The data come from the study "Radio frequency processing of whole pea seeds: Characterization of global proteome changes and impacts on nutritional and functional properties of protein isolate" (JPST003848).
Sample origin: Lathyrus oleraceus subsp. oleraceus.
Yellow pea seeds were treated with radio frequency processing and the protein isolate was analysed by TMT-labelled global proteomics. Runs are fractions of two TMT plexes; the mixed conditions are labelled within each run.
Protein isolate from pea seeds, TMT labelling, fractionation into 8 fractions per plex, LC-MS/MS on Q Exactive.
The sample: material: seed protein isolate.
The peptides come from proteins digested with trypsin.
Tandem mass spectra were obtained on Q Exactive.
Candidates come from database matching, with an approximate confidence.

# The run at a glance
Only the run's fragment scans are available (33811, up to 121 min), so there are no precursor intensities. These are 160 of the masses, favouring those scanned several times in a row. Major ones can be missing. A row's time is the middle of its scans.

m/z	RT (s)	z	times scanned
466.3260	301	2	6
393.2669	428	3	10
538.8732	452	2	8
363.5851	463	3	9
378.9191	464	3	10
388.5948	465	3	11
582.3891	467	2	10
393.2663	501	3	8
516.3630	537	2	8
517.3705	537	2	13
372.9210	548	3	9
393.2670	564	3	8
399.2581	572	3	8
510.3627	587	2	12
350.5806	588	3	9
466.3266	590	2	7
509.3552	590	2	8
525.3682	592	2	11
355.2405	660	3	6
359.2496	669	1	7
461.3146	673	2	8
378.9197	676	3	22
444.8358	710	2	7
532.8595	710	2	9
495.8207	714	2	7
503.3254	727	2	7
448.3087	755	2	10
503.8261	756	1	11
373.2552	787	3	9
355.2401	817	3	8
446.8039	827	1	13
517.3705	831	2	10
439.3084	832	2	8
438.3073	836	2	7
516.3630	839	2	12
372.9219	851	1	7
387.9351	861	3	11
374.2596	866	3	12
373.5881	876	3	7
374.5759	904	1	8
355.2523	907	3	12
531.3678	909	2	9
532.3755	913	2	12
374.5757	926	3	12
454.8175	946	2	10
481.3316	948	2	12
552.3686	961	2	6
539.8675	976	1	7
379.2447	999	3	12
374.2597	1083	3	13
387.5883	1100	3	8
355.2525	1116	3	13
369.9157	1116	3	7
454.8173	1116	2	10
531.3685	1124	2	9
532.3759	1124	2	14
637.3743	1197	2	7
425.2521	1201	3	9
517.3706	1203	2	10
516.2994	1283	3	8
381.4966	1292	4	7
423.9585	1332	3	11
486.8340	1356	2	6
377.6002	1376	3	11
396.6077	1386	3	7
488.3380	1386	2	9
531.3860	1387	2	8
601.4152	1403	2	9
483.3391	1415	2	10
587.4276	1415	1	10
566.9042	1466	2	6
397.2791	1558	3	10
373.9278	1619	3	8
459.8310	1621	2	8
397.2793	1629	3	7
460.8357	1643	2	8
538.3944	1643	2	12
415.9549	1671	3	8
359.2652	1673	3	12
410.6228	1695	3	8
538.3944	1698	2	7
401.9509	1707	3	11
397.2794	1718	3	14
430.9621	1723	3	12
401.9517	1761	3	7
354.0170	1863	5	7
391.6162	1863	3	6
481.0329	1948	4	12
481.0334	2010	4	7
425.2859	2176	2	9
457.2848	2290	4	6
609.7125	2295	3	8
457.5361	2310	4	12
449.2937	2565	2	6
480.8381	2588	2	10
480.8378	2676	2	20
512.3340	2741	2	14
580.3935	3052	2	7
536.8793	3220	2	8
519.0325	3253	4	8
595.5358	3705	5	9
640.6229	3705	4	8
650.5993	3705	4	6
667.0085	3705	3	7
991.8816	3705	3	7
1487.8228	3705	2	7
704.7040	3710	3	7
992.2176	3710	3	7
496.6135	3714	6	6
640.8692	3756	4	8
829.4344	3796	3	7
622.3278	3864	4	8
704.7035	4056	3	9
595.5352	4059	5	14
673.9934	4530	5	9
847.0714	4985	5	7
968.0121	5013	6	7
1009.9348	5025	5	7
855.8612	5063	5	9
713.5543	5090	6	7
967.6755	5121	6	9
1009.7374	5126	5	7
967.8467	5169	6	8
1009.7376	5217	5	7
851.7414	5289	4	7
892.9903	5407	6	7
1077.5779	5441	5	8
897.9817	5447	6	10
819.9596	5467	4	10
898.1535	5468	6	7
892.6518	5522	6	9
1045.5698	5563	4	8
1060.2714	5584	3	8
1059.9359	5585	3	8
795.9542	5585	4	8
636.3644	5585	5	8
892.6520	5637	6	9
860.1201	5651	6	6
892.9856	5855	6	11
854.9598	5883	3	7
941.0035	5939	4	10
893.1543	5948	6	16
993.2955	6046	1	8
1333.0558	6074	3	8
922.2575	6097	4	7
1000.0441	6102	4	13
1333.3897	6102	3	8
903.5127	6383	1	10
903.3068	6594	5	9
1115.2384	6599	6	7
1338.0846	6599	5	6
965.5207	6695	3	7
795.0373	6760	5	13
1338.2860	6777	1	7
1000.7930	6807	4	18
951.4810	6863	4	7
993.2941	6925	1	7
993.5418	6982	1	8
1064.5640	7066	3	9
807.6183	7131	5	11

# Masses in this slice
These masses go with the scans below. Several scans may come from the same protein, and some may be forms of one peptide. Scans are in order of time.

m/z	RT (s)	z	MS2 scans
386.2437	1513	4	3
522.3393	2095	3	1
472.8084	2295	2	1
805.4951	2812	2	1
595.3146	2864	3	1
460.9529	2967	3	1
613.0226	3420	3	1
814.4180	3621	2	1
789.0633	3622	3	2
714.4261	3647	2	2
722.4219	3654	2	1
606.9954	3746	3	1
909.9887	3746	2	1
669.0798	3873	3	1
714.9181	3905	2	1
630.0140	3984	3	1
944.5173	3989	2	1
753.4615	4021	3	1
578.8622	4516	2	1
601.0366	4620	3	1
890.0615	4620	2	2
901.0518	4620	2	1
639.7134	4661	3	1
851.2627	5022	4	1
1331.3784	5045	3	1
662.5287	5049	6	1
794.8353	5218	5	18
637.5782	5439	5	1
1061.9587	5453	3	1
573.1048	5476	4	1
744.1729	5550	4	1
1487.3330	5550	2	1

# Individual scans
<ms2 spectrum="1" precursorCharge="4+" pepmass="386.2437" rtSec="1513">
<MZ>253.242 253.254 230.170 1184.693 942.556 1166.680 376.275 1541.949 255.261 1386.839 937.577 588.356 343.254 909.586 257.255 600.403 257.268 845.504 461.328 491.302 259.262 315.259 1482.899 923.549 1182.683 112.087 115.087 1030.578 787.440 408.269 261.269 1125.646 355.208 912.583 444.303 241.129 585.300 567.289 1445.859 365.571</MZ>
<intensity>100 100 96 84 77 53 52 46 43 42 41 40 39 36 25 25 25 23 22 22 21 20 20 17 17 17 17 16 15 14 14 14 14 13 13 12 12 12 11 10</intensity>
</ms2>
Annotation:
- 230.170: intact tag
- 942.556: y6
- 1166.680: b8
- 376.275: y1
- 1541.949: precursor
- 937.577: b6-17
- 588.356: y3
- 343.254: b1
- 600.403: b3
- 845.504: y5
- 491.302: y2
- 315.259: a1
- 1182.683: y8-17
- 112.087: R-17 immonium
- 355.208: int. TRP
- 444.303: b2
- 567.289: int. PTRPD
Best candidate: [TMT6plex]-LTRPTRPDK[TMT6plex] [high, 99%]
Source protein: Ribosomal protein L15 (KIW84_053305, A0A9D4WQ37)

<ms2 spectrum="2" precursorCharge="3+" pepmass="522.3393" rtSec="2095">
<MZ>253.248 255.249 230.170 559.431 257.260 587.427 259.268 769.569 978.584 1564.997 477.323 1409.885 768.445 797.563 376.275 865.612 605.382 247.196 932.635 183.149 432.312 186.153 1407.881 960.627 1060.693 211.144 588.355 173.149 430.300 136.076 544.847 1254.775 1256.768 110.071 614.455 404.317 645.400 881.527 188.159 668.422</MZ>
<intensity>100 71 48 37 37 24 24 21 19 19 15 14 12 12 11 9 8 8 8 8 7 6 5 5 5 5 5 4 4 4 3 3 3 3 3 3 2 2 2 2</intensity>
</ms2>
Annotation:
- 230.170: intact tag
- 559.431: a1
- 587.427: b1
- 769.569: a3
- 978.584: y6
- 1564.997: precursor
- 477.323: y2
- 768.445: y4
- 797.563: b3
- 376.275: y1
- 605.382: y3
- 932.635: a4
- 960.627: b4
- 588.355: y3-17
- 136.076: Y immonium
- 544.847: b5^2
- 881.527: y5
Best candidate: [TMT6plex]-K[TMT6plex]PIYQTK[TMT6plex] [high, 99%]
Source protein: Eukaryotic translation initiation factor 5B (KIW84_065224, A0A9D4WGF9)

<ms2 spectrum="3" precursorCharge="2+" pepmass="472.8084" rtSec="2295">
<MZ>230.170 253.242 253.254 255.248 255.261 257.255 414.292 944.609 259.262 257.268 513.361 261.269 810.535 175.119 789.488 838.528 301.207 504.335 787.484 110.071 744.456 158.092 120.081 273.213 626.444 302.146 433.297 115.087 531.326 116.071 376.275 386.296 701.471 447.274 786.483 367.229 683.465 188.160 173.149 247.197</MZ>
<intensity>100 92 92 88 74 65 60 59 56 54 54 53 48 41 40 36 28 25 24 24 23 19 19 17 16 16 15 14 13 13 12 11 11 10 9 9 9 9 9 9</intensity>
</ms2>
Annotation:
- 230.170: intact tag
- 414.292: b2
- 944.609: precursor
- 513.361: b3
- 175.119: y1
- 301.207: b1
- 158.092: y1-17
- 273.213: a1
- 626.444: b4
- 302.146: y3-17
- 531.326: y5
- 386.296: a2
- 683.465: b5
Best candidate: [TMT6plex]-AIVLGSR [low, 50%]; [TMT6plex]-ALVLGSR [low, 50%]
The I/L forms fit the peaks equally well.
Source protein: Pleckstrin y domain-containing protein 1 (KIW84_054534, A0A9D4WTB7)

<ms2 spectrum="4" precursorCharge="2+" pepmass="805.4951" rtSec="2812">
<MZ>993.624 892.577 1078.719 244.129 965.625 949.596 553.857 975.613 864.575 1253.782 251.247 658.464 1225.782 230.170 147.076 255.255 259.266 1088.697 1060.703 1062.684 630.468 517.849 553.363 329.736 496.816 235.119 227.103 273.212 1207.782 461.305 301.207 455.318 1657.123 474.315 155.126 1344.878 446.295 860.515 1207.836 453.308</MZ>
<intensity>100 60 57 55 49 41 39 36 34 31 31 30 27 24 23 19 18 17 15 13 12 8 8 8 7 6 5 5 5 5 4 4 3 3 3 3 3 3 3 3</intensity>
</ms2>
Annotation:
- 993.624: b5
- 892.577: b4
- 244.129: y2
- 965.625: a5
- 553.857: b6^2
- 975.613: b5-18
- 864.575: a4
- 1253.782: b7
- 658.464: b2
- 1225.782: a7
- 230.170: intact tag
- 147.076: y1
- 1088.697: b6-18
- 630.468: a2
- 235.119: int. PH
- 227.103: y2-17
- 273.212: a1
- 301.207: b1
- 455.318: int. K[TMT6plex]P
Best candidate: [TMT6plex]-AK[TMT6plex]PHTIFLPQ [high, 99%]
Source protein: Convicilin (cvc, Q9M3X6) (or a close relative)

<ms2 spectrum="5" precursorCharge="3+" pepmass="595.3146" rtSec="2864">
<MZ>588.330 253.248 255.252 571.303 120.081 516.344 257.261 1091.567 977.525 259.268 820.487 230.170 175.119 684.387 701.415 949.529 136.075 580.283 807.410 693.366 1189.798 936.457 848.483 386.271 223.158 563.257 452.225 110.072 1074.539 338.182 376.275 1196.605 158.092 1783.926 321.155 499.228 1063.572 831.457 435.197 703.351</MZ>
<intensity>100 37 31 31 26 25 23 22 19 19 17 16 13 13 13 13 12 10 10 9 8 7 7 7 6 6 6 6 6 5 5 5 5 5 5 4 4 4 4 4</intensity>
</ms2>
Annotation:
- 588.330: b3
- 571.303: b3-17
- 120.081: F immonium
- 1091.567: b7
- 977.525: b6
- 820.487: a5
- 230.170: intact tag
- 175.119: y1
- 684.387: b4-17
- 701.415: b4
- 949.529: a6
- 136.075: Y immonium
- 580.283: y4
- 807.410: y6
- 693.366: y5
- 936.457: y7
- 848.483: b5
- 386.271: b1
- 563.257: y4-17
- 452.225: y3
- 1074.539: b7-17
- 338.182: y2
- 1196.605: y9
- 158.092: y1-17
- 1783.926: precursor
- 321.155: y2-17
- 1063.572: a7
- 831.457: b5-17
- 435.197: y3-17
Best candidate: [TMT6plex]-RSDLFENLQNYR [high, 99%]
Source protein: Convicilin (cvc, Q9M3X6) (or a close relative)

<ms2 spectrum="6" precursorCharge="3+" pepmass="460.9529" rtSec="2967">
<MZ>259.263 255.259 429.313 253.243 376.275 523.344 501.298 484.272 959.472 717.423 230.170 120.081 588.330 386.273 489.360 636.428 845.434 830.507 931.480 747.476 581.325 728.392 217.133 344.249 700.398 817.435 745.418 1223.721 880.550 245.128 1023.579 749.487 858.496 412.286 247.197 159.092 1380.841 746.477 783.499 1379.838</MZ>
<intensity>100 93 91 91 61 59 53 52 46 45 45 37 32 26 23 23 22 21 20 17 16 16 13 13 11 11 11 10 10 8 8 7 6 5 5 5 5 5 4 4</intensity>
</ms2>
Annotation:
- 376.275: y1
- 523.344: y2
- 501.298: b2
- 484.272: b2-17
- 717.423: a4
- 230.170: intact tag
- 120.081: F immonium
- 386.273: b1
- 636.428: y3
- 830.507: a5
- 581.325: b3-17
- 728.392: b4-17
- 745.418: b4
- 880.550: y5
- 858.496: b5
- 1380.841: precursor
- 783.499: y4
Best candidate: [TMT6plex]-RN[Deamidated]PFLFK[TMT6plex] [high, 99%]
Source protein: Convicilin (cvc, Q9M3X6) (or a close relative)

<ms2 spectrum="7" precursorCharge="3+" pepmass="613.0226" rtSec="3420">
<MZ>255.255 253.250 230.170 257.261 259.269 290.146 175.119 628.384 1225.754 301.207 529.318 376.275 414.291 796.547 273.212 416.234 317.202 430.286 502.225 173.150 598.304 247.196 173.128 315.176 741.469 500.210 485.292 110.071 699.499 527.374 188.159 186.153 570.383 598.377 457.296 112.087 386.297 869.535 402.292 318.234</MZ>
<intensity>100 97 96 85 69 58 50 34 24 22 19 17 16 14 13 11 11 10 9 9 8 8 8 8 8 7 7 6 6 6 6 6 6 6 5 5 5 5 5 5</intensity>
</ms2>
Annotation:
- 230.170: intact tag
- 175.119: y1
- 628.384: b4
- 301.207: b1
- 529.318: b3
- 273.212: a1
- 416.234: b2
- 598.304: y6
- 741.469: b5
- 110.071: H immonium
- 112.087: R-17 immonium
- 869.535: b6
Best candidate: [TMT6plex]-ADIVIQVATVSGAHAR [fairly high, 90%]
Source protein: FHA domain-containing protein (KIW84_053242, A0A9D5AGI3)

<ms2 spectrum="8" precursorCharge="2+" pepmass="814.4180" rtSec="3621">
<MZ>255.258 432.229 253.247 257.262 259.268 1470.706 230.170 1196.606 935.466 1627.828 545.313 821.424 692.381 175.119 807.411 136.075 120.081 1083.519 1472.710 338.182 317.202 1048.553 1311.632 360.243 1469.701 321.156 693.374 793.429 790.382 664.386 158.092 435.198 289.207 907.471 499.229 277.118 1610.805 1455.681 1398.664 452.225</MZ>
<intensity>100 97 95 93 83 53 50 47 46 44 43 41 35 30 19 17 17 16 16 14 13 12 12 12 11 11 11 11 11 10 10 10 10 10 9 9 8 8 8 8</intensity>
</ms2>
Against scan 5, the neutral mass is about 156.10 Da lighter. The peaks in common include scan 5's y1, y2, y3, y5, y6 and y9. Shifted by that mass: that scan's b3 to 432.229 (b2 here), b4 to 545.313 (b3 here), b5 to 692.381 (b4 here), b6 to 821.424 (b5 here), b7 to 935.466 (b6 here).
Annotation:
- 432.229: b2
- 230.170: intact tag
- 1196.606: y9
- 935.466: b6
- 1627.828: precursor
- 545.313: b3
- 821.424: b5
- 692.381: b4
- 175.119: y1
- 807.411: y6
- 136.075: Y immonium
- 120.081: F immonium
- 1083.519: y8
- 338.182: y2
- 317.202: b1
- 1048.553: b7
- 1311.632: y10
- 321.156: y2-17
- 693.374: y5
- 793.429: a5
- 790.382: y6-17
- 664.386: a4
- 158.092: y1-17
- 435.198: y3-17
- 289.207: a1
- 907.471: a6
- 277.118: int. FE
- 452.225: y3
Best candidate: [TMT6plex]-SDLFENLQNYR [high, 99%]
Source protein: Convicilin (cvc, Q9M3X6) (or a close relative)

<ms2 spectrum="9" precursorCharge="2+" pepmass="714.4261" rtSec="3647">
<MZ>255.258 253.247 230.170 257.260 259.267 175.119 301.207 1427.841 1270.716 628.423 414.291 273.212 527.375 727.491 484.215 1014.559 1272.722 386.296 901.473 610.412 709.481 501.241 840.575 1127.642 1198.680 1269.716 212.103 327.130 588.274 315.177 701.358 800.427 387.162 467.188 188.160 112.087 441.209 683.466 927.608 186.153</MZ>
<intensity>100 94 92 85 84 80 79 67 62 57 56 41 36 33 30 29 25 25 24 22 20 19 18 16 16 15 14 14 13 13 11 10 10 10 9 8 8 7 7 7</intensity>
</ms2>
Annotation:
- 230.170: intact tag
- 175.119: y1
- 301.207: b1
- 1427.841: precursor
- 628.423: b4
- 414.291: b2
- 273.212: a1
- 527.375: b3
- 727.491: b5
- 484.215: y4-17
- 1014.559: y9
- 386.296: a2
- 901.473: y8
- 610.412: b4-18
- 709.481: b5-18
- 501.241: y4
- 840.575: b6
- 1127.642: y10
- 212.103: int. PN
- 327.130: int. PND
- 588.274: y5
- 701.358: y6
- 800.427: y7
- 387.162: y3-17
- 112.087: R-17 immonium
- 927.608: b7
Best candidate: [TMT6plex]-AILTVLSPNDR [high, 99%]
Source protein: Convicilin (cvc, Q9M3X6) (or a close relative)

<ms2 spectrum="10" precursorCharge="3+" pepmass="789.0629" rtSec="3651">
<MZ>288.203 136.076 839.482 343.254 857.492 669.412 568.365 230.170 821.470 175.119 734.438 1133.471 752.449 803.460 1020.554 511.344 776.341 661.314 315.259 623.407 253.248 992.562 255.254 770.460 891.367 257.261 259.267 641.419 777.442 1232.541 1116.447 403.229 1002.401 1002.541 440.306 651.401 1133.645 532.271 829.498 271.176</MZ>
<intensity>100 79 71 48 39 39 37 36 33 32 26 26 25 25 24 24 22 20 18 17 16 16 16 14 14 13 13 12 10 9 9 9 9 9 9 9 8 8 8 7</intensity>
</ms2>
Annotation:
- 288.203: y2
- 136.076: Y immonium
- 839.482: b7-18
- 343.254: b1
- 857.492: b7
- 669.412: b5
- 568.365: b4
- 230.170: intact tag
- 175.119: y1
- 1133.471: y9
- 752.449: b6-18
- 1020.554: b8
- 511.344: b3
- 776.341: y6
- 661.314: y5
- 315.259: a1
- 992.562: a8
- 770.460: b6
- 891.367: y7
- 641.419: a5
- 1232.541: y10
- 1116.447: y9-17
- 403.229: y3
- 1002.401: y8-17
- 1002.541: b8-18
- 440.306: b2
- 651.401: b5-18
- 1133.645: b9
- 532.271: y4
- 829.498: a7
- 271.176: y2-17
Best candidate: [TMT6plex]-IPAGTTSYLVNQDDEEDLR [low, 50%]; [TMT6plex]-LPAGTTSYLVNQDDEEDLR [low, 50%]
The I/L forms fit the peaks equally well.
Source protein: Convicilin (cvc, Q9M3X6) (or a close relative)

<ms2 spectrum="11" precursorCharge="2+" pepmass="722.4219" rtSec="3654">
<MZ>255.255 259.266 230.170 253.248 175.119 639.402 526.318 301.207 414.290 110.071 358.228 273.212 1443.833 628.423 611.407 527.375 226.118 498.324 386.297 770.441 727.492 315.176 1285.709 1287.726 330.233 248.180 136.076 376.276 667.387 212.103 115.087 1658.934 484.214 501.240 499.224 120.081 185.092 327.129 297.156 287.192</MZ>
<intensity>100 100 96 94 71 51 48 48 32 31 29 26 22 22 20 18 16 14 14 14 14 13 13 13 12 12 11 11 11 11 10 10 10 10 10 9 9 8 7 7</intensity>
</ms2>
Annotation: no ion series assigned
Best candidate: not identified

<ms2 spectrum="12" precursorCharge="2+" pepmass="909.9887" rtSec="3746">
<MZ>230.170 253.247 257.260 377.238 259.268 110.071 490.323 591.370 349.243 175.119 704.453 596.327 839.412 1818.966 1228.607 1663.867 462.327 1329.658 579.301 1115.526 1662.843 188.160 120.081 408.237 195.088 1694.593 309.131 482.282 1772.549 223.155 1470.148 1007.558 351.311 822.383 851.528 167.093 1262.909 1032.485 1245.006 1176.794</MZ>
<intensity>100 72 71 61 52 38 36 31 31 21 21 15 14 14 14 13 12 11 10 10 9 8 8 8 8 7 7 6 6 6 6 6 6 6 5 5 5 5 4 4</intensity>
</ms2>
Annotation:
- 230.170: intact tag
- 377.238: b1
- 110.071: H immonium
- 490.323: b2
- 591.370: b3
- 349.243: a1
- 175.119: y1
- 704.453: b4
- 596.327: y5
- 839.412: y7
- 1818.966: precursor
- 1228.607: y10
- 462.327: a2
- 1329.658: y11
- 579.301: y5-17
- 1115.526: y9
- 120.081: F immonium
- 408.237: y3-17
- 195.088: int. GH
- 309.131: int. NGH
- 482.282: y4
- 822.383: y7-17
- 851.528: b5
- 167.093: int. GH-28
Best candidate: [TMT6plex]-FLTLFENENGHIR [high, 99%]
Source protein: Convicilin (cvc, Q9M3X6) (or a close relative)

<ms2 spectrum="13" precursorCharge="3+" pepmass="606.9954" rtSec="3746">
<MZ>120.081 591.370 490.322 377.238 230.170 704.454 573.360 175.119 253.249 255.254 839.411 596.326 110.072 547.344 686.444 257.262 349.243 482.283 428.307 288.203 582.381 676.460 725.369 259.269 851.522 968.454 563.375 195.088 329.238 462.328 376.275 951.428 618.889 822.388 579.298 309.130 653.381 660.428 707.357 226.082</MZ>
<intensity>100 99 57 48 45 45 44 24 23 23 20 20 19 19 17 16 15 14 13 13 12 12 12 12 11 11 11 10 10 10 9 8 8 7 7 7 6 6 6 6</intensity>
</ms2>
Same neutral mass as scan 12, in a different charge state and at about the same time. Shared peaks include that scan's b2, b3, b4, b5, y1, y4, y5 and y7.
Annotation:
- 120.081: F immonium
- 591.370: b3
- 490.322: b2
- 377.238: b1
- 230.170: intact tag
- 704.454: b4
- 573.360: b3-18
- 175.119: y1
- 839.411: y7
- 596.326: y5
- 110.072: H immonium
- 686.444: b4-18
- 349.243: a1
- 482.283: y4
- 288.203: y2
- 676.460: a4
- 725.369: y6
- 851.522: b5
- 968.454: y8
- 563.375: a3
- 195.088: int. GH
- 462.328: a2
- 951.428: y8-17
- 822.388: y7-17
- 579.298: y5-17
- 309.130: int. NGH
- 707.357: y6-18
Best candidate: [TMT6plex]-FLTLFENENGHIR [high, 99%]
Source protein: Convicilin (cvc, Q9M3X6) (or a close relative)

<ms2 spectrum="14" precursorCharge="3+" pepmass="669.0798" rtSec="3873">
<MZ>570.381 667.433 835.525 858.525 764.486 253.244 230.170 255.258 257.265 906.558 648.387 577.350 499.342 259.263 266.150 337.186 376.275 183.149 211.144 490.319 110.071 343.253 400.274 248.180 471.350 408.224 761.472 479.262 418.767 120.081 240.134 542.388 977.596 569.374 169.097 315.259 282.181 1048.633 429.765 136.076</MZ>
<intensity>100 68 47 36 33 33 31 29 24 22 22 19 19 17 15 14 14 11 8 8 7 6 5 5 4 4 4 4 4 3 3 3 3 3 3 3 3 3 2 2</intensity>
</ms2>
Annotation:
- 570.381: b4
- 667.433: b5
- 835.525: b7
- 858.525: y6
- 764.486: b6
- 230.170: intact tag
- 906.558: b8
- 648.387: y4
- 577.350: y3
- 499.342: b3
- 266.150: int. APP
- 337.186: int. APPA
- 376.275: y1
- 183.149: int. PL-28
- 211.144: int. PL
- 490.319: y2
- 343.253: b1
- 400.274: b2
- 471.350: a3
- 408.224: int. PPAAA
- 761.472: y5
- 479.262: int. PPAAAA
- 240.134: int. PAA
- 542.388: a4
- 977.596: b9
- 169.097: int. AP
- 315.259: a1
- 282.181: int. PLA
- 1048.633: b10
- 429.765: y6^2
Best candidate: [TMT6plex]-IGVAPPAAAAVPLASNK[TMT6plex] [high, 99%]
Source protein: SKI-interacting protein SKIP SNW domain-containing protein (KIW84_060738, A0A9D4W295)

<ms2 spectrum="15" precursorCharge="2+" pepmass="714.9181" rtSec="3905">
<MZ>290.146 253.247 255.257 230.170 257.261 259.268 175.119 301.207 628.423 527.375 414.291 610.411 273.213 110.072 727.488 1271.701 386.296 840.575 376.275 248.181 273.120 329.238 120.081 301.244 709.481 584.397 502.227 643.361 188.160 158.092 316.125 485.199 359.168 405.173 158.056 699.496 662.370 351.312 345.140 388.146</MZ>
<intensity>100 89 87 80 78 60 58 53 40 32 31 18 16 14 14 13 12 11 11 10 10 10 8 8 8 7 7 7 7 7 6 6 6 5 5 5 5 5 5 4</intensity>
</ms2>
Relative to scan 9, the neutral mass is about 0.98 Da heavier. Recurring here: scan 9's b1, b2, b3, b4, b5, b6 and y1. Shifted by that mass: that scan's y4 to 502.227.
Annotation:
- 290.146: y2
- 230.170: intact tag
- 175.119: y1
- 301.207: b1
- 628.423: b4
- 527.375: b3
- 414.291: b2
- 610.411: b4-18
- 273.213: a1
- 727.488: b5
- 386.296: a2
- 840.575: b6
- 273.120: y2-17
- 709.481: b5-18
- 502.227: y4
- 158.092: y1-17
- 485.199: y4-17
- 405.173: y3
- 699.496: a5
- 388.146: y3-17
Best candidate: [TMT6plex]-AILTVLSPN[Deamidated]DR [high, 99%]
Source protein: Convicilin (cvc, Q9M3X6) (or a close relative)

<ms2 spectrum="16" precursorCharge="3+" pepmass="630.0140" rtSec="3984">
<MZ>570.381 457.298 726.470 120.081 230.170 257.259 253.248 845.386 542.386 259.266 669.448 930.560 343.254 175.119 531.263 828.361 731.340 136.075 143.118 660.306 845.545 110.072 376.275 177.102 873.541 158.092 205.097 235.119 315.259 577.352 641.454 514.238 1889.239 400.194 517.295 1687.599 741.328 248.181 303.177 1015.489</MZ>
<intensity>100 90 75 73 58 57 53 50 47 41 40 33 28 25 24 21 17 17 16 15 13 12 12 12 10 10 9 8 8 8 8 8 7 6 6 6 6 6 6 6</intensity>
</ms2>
Annotation:
- 570.381: b3
- 457.298: b2
- 726.470: b5
- 120.081: F immonium
- 230.170: intact tag
- 845.386: y7
- 542.386: a3
- 669.448: b4
- 930.560: b7
- 343.254: b1
- 175.119: y1
- 531.263: y4
- 828.361: y7-17
- 731.340: y6
- 660.306: y5
- 845.545: a6
- 177.102: int. GF-28
- 873.541: b6
- 158.092: y1-17
- 205.097: int. GF
- 315.259: a1
- 641.454: a4
- 514.238: y4-17
- 400.194: y3-17
- 303.177: y2
- 1015.489: y9
Best candidate: [TMT6plex]-LNLVGFGINAENNQR [high, 99%]
Source protein: a variant or close relative of Convicilin (cvc, Q9M3X6)

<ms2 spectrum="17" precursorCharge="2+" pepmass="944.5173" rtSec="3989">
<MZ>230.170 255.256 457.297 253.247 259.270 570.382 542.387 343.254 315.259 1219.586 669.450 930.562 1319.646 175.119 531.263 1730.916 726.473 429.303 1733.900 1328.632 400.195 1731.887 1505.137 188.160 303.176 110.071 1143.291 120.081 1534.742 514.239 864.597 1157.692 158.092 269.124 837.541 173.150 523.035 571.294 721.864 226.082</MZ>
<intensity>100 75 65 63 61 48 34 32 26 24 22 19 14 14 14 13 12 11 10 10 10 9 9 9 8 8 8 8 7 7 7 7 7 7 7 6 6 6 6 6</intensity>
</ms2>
Same neutral mass as scan 16, in a different charge state and at about the same time. Shared peaks include that scan's b2, b3, b4, b5, b7, y1, y2 and y4.
Annotation:
- 230.170: intact tag
- 457.297: b2
- 570.382: b3
- 542.387: a3
- 343.254: b1
- 315.259: a1
- 1219.586: y11
- 669.450: b4
- 930.562: b7
- 175.119: y1
- 531.263: y4
- 726.473: b5
- 429.303: a2
- 400.195: y3-17
- 303.176: y2
- 120.081: F immonium
- 514.239: y4-17
- 1157.692: b9
- 158.092: y1-17
Best candidate: [TMT6plex]-LNLVGFGINAENNQR [high, 99%]
Source protein: a variant or close relative of Convicilin (cvc, Q9M3X6)

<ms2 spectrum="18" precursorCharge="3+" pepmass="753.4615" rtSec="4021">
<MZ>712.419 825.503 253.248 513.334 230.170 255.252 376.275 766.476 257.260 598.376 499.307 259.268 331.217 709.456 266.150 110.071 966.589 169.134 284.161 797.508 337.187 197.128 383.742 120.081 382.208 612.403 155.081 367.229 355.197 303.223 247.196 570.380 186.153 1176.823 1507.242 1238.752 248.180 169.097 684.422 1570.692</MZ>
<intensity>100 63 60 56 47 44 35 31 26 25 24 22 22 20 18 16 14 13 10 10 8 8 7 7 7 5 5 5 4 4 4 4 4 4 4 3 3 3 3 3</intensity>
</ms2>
Annotation:
- 712.419: b5
- 825.503: b6
- 513.334: y2
- 230.170: intact tag
- 376.275: y1
- 766.476: y5
- 598.376: b4
- 499.307: b3
- 331.217: b1
- 709.456: y4
- 266.150: int. PVS-18
- 110.071: H immonium
- 966.589: y7
- 169.134: int. PV-28
- 284.161: int. PVS
- 797.508: a6
- 197.128: int. PV
- 383.742: y5^2
- 382.208: int. PAVN
- 612.403: y3
- 155.081: int. GP
- 355.197: int. PVSA
- 303.223: a1
- 570.380: a4
- 169.097: int. PA
- 684.422: a5
Best candidate: [TMT6plex]-TPAVNIPVSAISIGPVHK[TMT6plex] [high, 99%]
Source protein: Eukaryotic translation initiation factor 5B (KIW84_065224, A0A9D4WGF9)

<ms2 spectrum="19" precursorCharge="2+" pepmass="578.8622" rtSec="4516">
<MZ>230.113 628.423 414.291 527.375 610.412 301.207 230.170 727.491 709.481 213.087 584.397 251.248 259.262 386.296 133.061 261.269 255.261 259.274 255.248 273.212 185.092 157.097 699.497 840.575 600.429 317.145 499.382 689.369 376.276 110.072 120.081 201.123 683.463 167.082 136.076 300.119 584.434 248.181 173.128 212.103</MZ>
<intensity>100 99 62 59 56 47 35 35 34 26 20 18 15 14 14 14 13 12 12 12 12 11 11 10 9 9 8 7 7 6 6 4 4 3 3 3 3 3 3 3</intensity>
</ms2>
Relative to scan 9, the neutral mass is about 271.13 Da lighter. The peaks in common include scan 9's b1, b2, b3, b4, b5 and b6. Shifted by that mass: that scan's y4 to 230.113 (y2 here), y5 to 317.145 (y3 here).
Annotation:
- 230.113: y2
- 628.423: b4
- 414.291: b2
- 527.375: b3
- 610.412: b4-18
- 301.207: b1
- 230.170: intact tag
- 727.491: b5
- 709.481: b5-18
- 213.087: y2-17
- 386.296: a2
- 133.061: y1
- 273.212: a1
- 185.092: int. SP
- 157.097: int. SP-28
- 699.497: a5
- 840.575: b6
- 600.429: a4
- 317.145: y3
- 499.382: a3
- 201.123: int. TV
- 167.082: int. SP-18
- 300.119: y3-17
- 173.128: int. TV-28
- 212.103: y2-18
Best candidate: [TMT6plex]-AILTVLSPN [high, 99%]
Source protein: Convicilin (cvc, Q9M3X6) (or a close relative)

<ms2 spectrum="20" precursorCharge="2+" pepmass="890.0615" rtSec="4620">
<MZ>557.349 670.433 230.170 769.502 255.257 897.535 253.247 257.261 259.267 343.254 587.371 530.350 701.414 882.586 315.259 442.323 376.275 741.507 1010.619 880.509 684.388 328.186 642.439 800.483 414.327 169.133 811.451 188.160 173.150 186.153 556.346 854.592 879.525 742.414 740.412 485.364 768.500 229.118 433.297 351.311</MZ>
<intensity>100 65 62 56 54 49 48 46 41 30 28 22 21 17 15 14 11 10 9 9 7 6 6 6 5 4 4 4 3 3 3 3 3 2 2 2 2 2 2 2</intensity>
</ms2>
Annotation:
- 557.349: b3
- 670.433: b4
- 230.170: intact tag
- 769.502: b5
- 897.535: y7
- 343.254: b1
- 587.371: y4
- 530.350: y3
- 701.414: y5
- 882.586: b6
- 315.259: a1
- 442.323: b2
- 376.275: y1
- 741.507: a5
- 1010.619: y8
- 880.509: y7-17
- 684.388: y5-17
- 328.186: int. VDL
- 642.439: a4
- 800.483: y6
- 414.327: a2
- 854.592: a6
- 229.118: int. DL
- 433.297: y2
Best candidate: [TMT6plex]-LVDLVIPVNGPGK[TMT6plex] [high, 99%]
Source protein: Convicilin (cvc, Q9M3X6)

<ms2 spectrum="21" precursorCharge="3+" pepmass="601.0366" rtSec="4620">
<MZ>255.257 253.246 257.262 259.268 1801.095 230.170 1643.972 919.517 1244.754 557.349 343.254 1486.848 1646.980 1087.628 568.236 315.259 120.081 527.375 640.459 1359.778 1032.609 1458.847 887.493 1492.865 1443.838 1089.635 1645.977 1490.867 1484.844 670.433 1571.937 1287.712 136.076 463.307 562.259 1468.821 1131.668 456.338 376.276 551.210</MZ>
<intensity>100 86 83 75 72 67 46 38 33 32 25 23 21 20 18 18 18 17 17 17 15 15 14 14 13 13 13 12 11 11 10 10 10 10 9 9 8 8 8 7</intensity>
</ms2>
Annotation: no ion series assigned
Best candidate: no peptide assigned

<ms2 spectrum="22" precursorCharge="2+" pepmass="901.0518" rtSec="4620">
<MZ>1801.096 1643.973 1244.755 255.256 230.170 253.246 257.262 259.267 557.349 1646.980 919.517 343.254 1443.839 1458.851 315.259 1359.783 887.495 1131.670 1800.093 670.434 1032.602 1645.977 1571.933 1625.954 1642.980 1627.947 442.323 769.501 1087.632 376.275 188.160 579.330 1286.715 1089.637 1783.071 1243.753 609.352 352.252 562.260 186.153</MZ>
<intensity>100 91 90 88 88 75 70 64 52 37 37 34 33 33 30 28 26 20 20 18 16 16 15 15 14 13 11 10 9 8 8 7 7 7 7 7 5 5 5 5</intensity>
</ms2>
Annotation: no ion series assigned
Best candidate: none found

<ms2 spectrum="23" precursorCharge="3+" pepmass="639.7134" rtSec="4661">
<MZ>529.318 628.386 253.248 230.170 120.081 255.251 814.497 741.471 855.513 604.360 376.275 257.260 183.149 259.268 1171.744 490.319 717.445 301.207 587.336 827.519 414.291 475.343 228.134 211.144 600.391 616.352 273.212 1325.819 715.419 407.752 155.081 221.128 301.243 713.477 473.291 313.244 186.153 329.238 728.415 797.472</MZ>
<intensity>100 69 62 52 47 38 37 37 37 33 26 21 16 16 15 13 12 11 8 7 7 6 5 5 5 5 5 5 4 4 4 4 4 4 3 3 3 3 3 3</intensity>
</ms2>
Annotation:
- 529.318: b3
- 628.386: b4
- 230.170: intact tag
- 120.081: F immonium
- 814.497: y5
- 741.471: b5
- 855.513: b6
- 604.360: y3
- 376.275: y1
- 183.149: int. PL-28
- 490.319: y2
- 717.445: y4
- 301.207: b1
- 587.336: y3-17
- 827.519: a6
- 414.291: b2
- 228.134: int. LN
- 211.144: int. PL
- 600.391: a4
- 273.212: a1
- 407.752: y5^2
- 713.477: a5
- 473.291: y2-17
- 797.472: y5-17
Best candidate: [TMT6plex]-ALDVLNFTPLNNK[TMT6plex] [high, 99%]
Source protein: Polyadenylate-binding protein (KIW84_060351, A0A9D4W2D5)

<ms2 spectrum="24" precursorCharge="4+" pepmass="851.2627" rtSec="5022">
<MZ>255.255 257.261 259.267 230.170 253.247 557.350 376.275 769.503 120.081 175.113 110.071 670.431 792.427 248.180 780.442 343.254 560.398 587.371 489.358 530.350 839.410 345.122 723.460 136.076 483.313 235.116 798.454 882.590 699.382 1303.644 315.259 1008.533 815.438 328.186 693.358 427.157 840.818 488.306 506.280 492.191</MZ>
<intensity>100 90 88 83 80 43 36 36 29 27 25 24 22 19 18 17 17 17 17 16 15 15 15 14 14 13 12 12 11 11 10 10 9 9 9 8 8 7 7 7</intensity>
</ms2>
Compared with scan 20, this peptide measures about 1622.91 Da heavier. Shared peaks include scan 20's b1, b3, b4, b5, b6 and y1.
Annotation:
- 230.170: intact tag
- 557.350: b3
- 376.275: y1
- 769.503: b5
- 120.081: F immonium
- 670.431: b4
- 343.254: b1
- 882.590: b6
- 315.259: a1
- 328.186: int. VDL
- 840.818: y17^3
Best candidate: [TMT6plex]-LVDLVIPVN[Deamidated]GPGK[TMT6plex]FEAFDLAK[TMT6plex]NK[TMT6plex] [low, 50%]; [TMT6plex]-LVDLVIPVNGPGK[TMT6plex]FEAFDLAK[TMT6plex]N[Deamidated]K[TMT6plex] [very low, 30%]; [TMT6plex]-LVDLVIPVNGPGK[TMT6plex]FEAFDLAK[TMT6plex]NK[TMT6plex] isolated at M+1 [very low, 5%]
The extra dalton could be deamidation or an isotope peak.
Source protein: Convicilin (cvc, Q9M3X6)

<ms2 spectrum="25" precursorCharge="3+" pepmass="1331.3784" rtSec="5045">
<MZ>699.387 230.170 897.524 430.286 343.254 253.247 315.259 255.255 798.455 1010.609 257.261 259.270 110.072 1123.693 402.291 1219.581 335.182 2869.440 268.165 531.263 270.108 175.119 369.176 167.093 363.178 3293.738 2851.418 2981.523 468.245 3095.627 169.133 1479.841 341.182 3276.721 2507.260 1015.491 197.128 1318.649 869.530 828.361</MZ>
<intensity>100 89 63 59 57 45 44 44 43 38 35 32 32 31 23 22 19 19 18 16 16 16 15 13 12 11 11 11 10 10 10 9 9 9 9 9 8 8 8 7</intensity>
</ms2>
Annotation: no ion series assigned
Best candidate: none found

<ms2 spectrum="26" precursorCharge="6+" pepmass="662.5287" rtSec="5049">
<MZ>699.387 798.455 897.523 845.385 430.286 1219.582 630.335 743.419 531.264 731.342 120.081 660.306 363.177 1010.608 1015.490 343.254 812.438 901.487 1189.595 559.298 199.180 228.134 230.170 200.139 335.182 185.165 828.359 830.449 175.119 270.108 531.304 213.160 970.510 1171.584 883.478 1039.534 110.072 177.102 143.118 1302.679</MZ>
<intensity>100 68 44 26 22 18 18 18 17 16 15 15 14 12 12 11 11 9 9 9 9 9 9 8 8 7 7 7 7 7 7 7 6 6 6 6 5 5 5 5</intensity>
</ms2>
Compared with scan 16, the neutral mass is about 2082.11 Da heavier. Shared peaks include that scan's b1, y1, y4, y5, y6, y7 and y9.
Annotation:
- 699.387: b5
- 798.455: b6
- 897.523: b7
- 845.385: y7
- 430.286: b2
- 1219.582: y11
- 531.264: y4
- 731.342: y6
- 120.081: F immonium
- 660.306: y5
- 363.177: int. PAGH
- 1010.608: b8
- 1015.490: y9
- 343.254: b1
- 559.298: int. PAGHPV
- 228.134: int. NL
- 230.170: intact tag
- 200.139: int. NL-28
- 185.165: int. VI-28
- 828.359: y7-17
- 175.119: y1
- 270.108: int. PGD
- 213.160: int. VI
- 110.072: H immonium
Best candidate: [TMT6plex]-LSPGDVVIIPAGHPVAISASSNLNLVGFGINAENNQR [fairly high, 90%]
Source protein: a variant or close relative of Convicilin (cvc, Q9M3X6)

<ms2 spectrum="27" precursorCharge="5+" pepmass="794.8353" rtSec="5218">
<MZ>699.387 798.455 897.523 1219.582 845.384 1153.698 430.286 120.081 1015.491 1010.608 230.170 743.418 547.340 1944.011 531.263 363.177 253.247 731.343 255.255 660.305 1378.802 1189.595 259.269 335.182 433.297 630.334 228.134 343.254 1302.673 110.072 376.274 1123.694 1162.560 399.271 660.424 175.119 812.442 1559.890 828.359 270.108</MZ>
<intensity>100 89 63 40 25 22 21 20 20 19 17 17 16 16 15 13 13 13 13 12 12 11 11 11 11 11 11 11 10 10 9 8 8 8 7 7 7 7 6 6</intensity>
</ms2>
The same neutral mass as scan 26, in a different charge state, but 3 min later. Recurring here: scan 26's b8, y1, y4, y5, y6, y7, y9 and y11.
Annotation:
- 699.387: b5
- 798.455: b6
- 897.523: b7
- 1219.582: y11
- 845.384: y7
- 430.286: b2
- 120.081: F immonium
- 1015.491: y9
- 1010.608: b8
- 230.170: intact tag
- 531.263: y4
- 363.177: int. PAGH
- 731.343: y6
- 660.305: y5
- 228.134: int. NL
- 343.254: b1
- 1302.673: y25-18^2
- 110.072: H immonium
- 1123.694: b9
- 1162.560: y10
- 175.119: y1
- 828.359: y7-17
- 270.108: int. PGD
Best candidate: [TMT6plex]-LSPGDVVIIPAGHPVAISASSNLNLVGFGINAENNQR [fairly high, 90%]
Source protein: a variant or close relative of Convicilin (cvc, Q9M3X6)

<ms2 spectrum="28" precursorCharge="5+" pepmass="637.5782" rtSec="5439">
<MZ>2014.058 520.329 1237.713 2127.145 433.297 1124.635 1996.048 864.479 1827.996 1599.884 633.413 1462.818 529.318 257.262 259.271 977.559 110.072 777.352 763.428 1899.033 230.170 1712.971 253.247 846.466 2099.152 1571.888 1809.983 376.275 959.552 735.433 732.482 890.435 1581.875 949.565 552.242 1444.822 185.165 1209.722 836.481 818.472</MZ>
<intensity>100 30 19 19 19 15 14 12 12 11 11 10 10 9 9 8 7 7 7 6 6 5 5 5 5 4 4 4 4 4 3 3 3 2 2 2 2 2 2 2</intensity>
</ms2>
Annotation:
- 2014.058: b15
- 520.329: y3
- 1237.713: b8
- 2127.145: b16
- 433.297: y2
- 1124.635: b7
- 1996.048: b15-18
- 864.479: b5
- 1827.996: b13
- 1599.884: b11
- 633.413: y4
- 1462.818: b10
- 529.318: b2
- 977.559: b6
- 110.072: H immonium
- 763.428: b4
- 1899.033: b14
- 230.170: intact tag
- 1712.971: b12
- 846.466: b5-18
- 2099.152: a16
- 1571.888: a11
- 1809.983: b13-18
- 376.275: y1
- 959.552: b6-18
- 735.433: a4
- 732.482: y5
- 1581.875: b11-18
- 949.565: a6
- 1444.822: b10-18
- 1209.722: a8
- 836.481: a5
Best candidate: [TMT6plex]-AK[Succinyl]PHTIFLPQHIDADLILVVLSGK[TMT6plex] [fairly high, 90%]
Source protein: Convicilin (cvc, Q9M3X6)

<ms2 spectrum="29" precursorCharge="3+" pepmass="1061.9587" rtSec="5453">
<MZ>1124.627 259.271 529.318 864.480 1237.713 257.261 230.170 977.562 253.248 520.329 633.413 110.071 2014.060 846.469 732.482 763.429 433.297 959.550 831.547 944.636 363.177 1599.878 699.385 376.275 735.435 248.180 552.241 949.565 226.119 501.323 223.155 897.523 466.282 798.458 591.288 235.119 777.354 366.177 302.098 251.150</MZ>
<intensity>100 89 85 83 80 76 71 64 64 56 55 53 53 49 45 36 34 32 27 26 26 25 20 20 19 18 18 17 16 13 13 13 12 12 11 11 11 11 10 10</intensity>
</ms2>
The same neutral mass as scan 28, at another charge and at about the same time. The peaks in common include scan 28's b8, b11, b15, y1, y2, y3, y4 and y5.
Annotation:
- 1124.627: b7
- 529.318: b2
- 864.480: b5
- 1237.713: b8
- 230.170: intact tag
- 977.562: b6
- 520.329: y3
- 633.413: y4
- 110.071: H immonium
- 2014.060: b15
- 846.469: b5-18
- 732.482: y5
- 763.429: b4
- 433.297: y2
- 959.550: b6-18
- 831.547: y6
- 944.636: y7
- 363.177: int. PQH
- 1599.878: b11
- 376.275: y1
- 735.435: a4
- 949.565: a6
- 226.119: int. PQ
- 501.323: a2
- 223.155: int. HI-28
- 591.288: int. PQHID
- 235.119: int. PH
- 366.177: int. HID
- 302.098: int. DAD
- 251.150: int. HI
Best candidate: [TMT6plex]-AK[Succinyl]PHTIFLPQHIDADLILVVLSGK[TMT6plex] [fairly high, 90%]
Source protein: Convicilin (cvc, Q9M3X6)

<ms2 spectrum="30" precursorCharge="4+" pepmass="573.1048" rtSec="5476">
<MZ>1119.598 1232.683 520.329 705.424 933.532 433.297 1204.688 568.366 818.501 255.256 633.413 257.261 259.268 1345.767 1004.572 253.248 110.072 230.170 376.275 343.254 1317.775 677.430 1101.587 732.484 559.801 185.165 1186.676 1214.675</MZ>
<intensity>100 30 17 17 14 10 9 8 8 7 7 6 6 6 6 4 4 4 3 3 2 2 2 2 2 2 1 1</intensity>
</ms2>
Relative to scan 29, the neutral mass is about 894.46 Da lighter. Shared peaks include that scan's y1, y2, y3, y4 and y5. Moved by the same mass: that scan's b8 to 343.254 (b1 here), b11 to 705.424 (b4 here), b15 to 1119.598 (b8 here).
Annotation:
- 1119.598: b8
- 1232.683: b9
- 520.329: y3
- 705.424: b4
- 933.532: b6
- 433.297: y2
- 1204.688: a9
- 568.366: b3
- 818.501: b5
- 633.413: y4
- 1345.767: b10
- 1004.572: b7
- 110.072: H immonium
- 230.170: intact tag
- 376.275: y1
- 343.254: b1
- 1317.775: a10
- 677.430: a4
- 1101.587: b8-18
- 732.484: y5
- 1214.675: b9-18
Best candidate: [TMT6plex]-LPQHIDADLILVVLSGK[TMT6plex] [high, 99%]
Source protein: Convicilin (cvc, Q9M3X6)

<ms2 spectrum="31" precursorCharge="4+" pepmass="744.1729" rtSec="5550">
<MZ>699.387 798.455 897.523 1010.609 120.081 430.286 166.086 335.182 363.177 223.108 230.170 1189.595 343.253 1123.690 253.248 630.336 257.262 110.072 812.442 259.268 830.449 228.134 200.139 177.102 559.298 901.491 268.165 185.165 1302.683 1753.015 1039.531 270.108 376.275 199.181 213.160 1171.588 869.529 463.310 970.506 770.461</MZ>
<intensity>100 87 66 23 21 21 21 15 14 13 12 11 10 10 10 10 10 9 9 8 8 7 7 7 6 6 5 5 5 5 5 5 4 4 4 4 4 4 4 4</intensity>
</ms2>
Against scan 26, this peptide measures about 996.47 Da lighter. Shared peaks include scan 26's b1, b2, b5, b6, b7 and b8.
Annotation:
- 699.387: b5
- 798.455: b6
- 897.523: b7
- 1010.609: b8
- 120.081: F immonium
- 430.286: b2
- 166.086: y1
- 363.177: int. PAGH
- 223.108: y2
- 230.170: intact tag
- 343.253: b1
- 1123.690: b9
- 110.072: H immonium
- 228.134: int. NL
- 200.139: int. NL-28
- 559.298: int. PAGHPV
- 268.165: int. PVA
- 185.165: int. VI-28
- 1753.015: b16
- 270.108: int. PGD
- 213.160: int. VI
- 869.529: a7
- 770.461: a6
Best candidate: [TMT6plex]-LSPGDVVIIPAGHPVAISASSNLNLVGF [fairly high, 90%]
Source protein: a variant or close relative of Convicilin (cvc, Q9M3X6)

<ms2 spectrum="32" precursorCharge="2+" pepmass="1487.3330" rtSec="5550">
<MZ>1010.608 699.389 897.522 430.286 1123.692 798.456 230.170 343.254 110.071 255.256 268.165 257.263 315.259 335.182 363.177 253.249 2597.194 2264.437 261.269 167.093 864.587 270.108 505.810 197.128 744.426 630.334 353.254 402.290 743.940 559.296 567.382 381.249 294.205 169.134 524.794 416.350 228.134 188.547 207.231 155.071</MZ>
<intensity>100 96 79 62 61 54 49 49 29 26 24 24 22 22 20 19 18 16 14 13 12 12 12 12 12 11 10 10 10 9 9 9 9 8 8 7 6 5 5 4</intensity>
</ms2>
The same neutral mass as scan 31, at another charge and at about the same time. Shared peaks include that scan's b1, b2, b5, b6, b7, b8 and b9.
Annotation:
- 1010.608: b8
- 699.389: b5
- 897.522: b7
- 430.286: b2
- 1123.692: b9
- 798.456: b6
- 230.170: intact tag
- 343.254: b1
- 110.071: H immonium
- 268.165: int. PVA
- 315.259: a1
- 363.177: int. PAGH
- 270.108: int. PGD
- 197.128: int. PV
- 402.290: a2
- 559.296: int. PAGHPV
- 381.249: int. PVAI
- 169.134: int. PV-28
- 228.134: int. NL
Best candidate: [TMT6plex]-LSPGDVVIIPAGHPVAISASSNLNLVGF [fairly high, 90%]
Source protein: a variant or close relative of Convicilin (cvc, Q9M3X6)

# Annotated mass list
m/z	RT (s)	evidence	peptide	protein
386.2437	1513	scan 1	[TMT6plex]-LTRPTRPDK[TMT6plex]	Ribosomal protein L15 (A0A9D4WQ37)
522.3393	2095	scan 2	[TMT6plex]-K[TMT6plex]PIYQTK[TMT6plex]	Eukaryotic translation initiation factor 5B (A0A9D4WGF9)
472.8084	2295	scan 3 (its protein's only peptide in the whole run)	[TMT6plex]-AIVLGSR (I or L uncertain)	Pleckstrin y domain-containing protein 1 (A0A9D4WTB7) (rests on one peptide)
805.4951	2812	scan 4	[TMT6plex]-AK[TMT6plex]PHTIFLPQ	cvc (or a close relative)
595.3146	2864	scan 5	[TMT6plex]-RSDLFENLQNYR	cvc (or a close relative)
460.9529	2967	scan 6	[TMT6plex]-RN[Deamidated]PFLFK[TMT6plex]	cvc (or a close relative)
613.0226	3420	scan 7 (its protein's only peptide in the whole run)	[TMT6plex]-ADIVIQVATVSGAHAR	FHA domain-containing protein (A0A9D5AGI3) (rests on one peptide)
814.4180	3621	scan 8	[TMT6plex]-SDLFENLQNYR	cvc (or a close relative)
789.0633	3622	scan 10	[TMT6plex]-IPAGTTSYLVNQDDEEDLR (I or L uncertain)	cvc (or a close relative)
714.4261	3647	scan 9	[TMT6plex]-AILTVLSPNDR	cvc (or a close relative)
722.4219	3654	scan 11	no label	-
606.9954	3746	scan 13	[TMT6plex]-FLTLFENENGHIR	cvc (or a close relative)
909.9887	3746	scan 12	[TMT6plex]-FLTLFENENGHIR	cvc (or a close relative)
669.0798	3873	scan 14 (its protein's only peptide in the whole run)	[TMT6plex]-IGVAPPAAAAVPLASNK[TMT6plex]	SKI-interacting protein SKIP SNW domain-containing protein (A0A9D4W295) (rests on one peptide)
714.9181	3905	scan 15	[TMT6plex]-AILTVLSPN[Deamidated]DR	cvc (or a close relative)
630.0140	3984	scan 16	[TMT6plex]-LNLVGFGINAENNQR	a variant or close relative of cvc
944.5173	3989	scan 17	[TMT6plex]-LNLVGFGINAENNQR	a variant or close relative of cvc
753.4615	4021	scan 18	[TMT6plex]-TPAVNIPVSAISIGPVHK[TMT6plex]	Eukaryotic translation initiation factor 5B (A0A9D4WGF9)
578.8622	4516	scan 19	[TMT6plex]-AILTVLSPN	cvc (or a close relative)
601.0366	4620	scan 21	no label	-
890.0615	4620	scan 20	[TMT6plex]-LVDLVIPVNGPGK[TMT6plex]	cvc
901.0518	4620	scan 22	no label	-
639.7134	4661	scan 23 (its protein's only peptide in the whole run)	[TMT6plex]-ALDVLNFTPLNNK[TMT6plex]	Polyadenylate-binding protein (A0A9D4W2D5) (rests on one peptide)
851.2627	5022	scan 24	[TMT6plex]-LVDLVIPVN[Deamidated]GPGK[TMT6plex]FEAFDLAK[TMT6plex]NK[TMT6plex] (uncertain)	cvc
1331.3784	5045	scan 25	no label	-
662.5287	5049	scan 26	[TMT6plex]-LSPGDVVIIPAGHPVAISASSNLNLVGFGINAENNQR	a variant or close relative of cvc
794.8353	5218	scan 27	[TMT6plex]-LSPGDVVIIPAGHPVAISASSNLNLVGFGINAENNQR	a variant or close relative of cvc
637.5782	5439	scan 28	[TMT6plex]-AK[Succinyl]PHTIFLPQHIDADLILVVLSGK[TMT6plex]	cvc
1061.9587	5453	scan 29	[TMT6plex]-AK[Succinyl]PHTIFLPQHIDADLILVVLSGK[TMT6plex]	cvc
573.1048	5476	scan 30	[TMT6plex]-LPQHIDADLILVVLSGK[TMT6plex]	cvc
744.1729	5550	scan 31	[TMT6plex]-LSPGDVVIIPAGHPVAISASSNLNLVGF	a variant or close relative of cvc
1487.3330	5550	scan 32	[TMT6plex]-LSPGDVVIIPAGHPVAISASSNLNLVGF	a variant or close relative of cvc

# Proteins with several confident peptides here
- Scans 2 and 18: 2 peptides of Eukaryotic translation initiation factor 5B (KIW84_065224, A0A9D4WGF9). These scans cover residues 541-547 and 1077-1094 of its 1300 residues.
- Scans 4, 5, 6, 8, 9, 10, 12, 13, 15, 16, 17, 19, 20, 24, 26, 27, 28, 29, 30, 31 and 32: 15 peptides of Convicilin (cvc, Q9M3X6) or of its close relatives.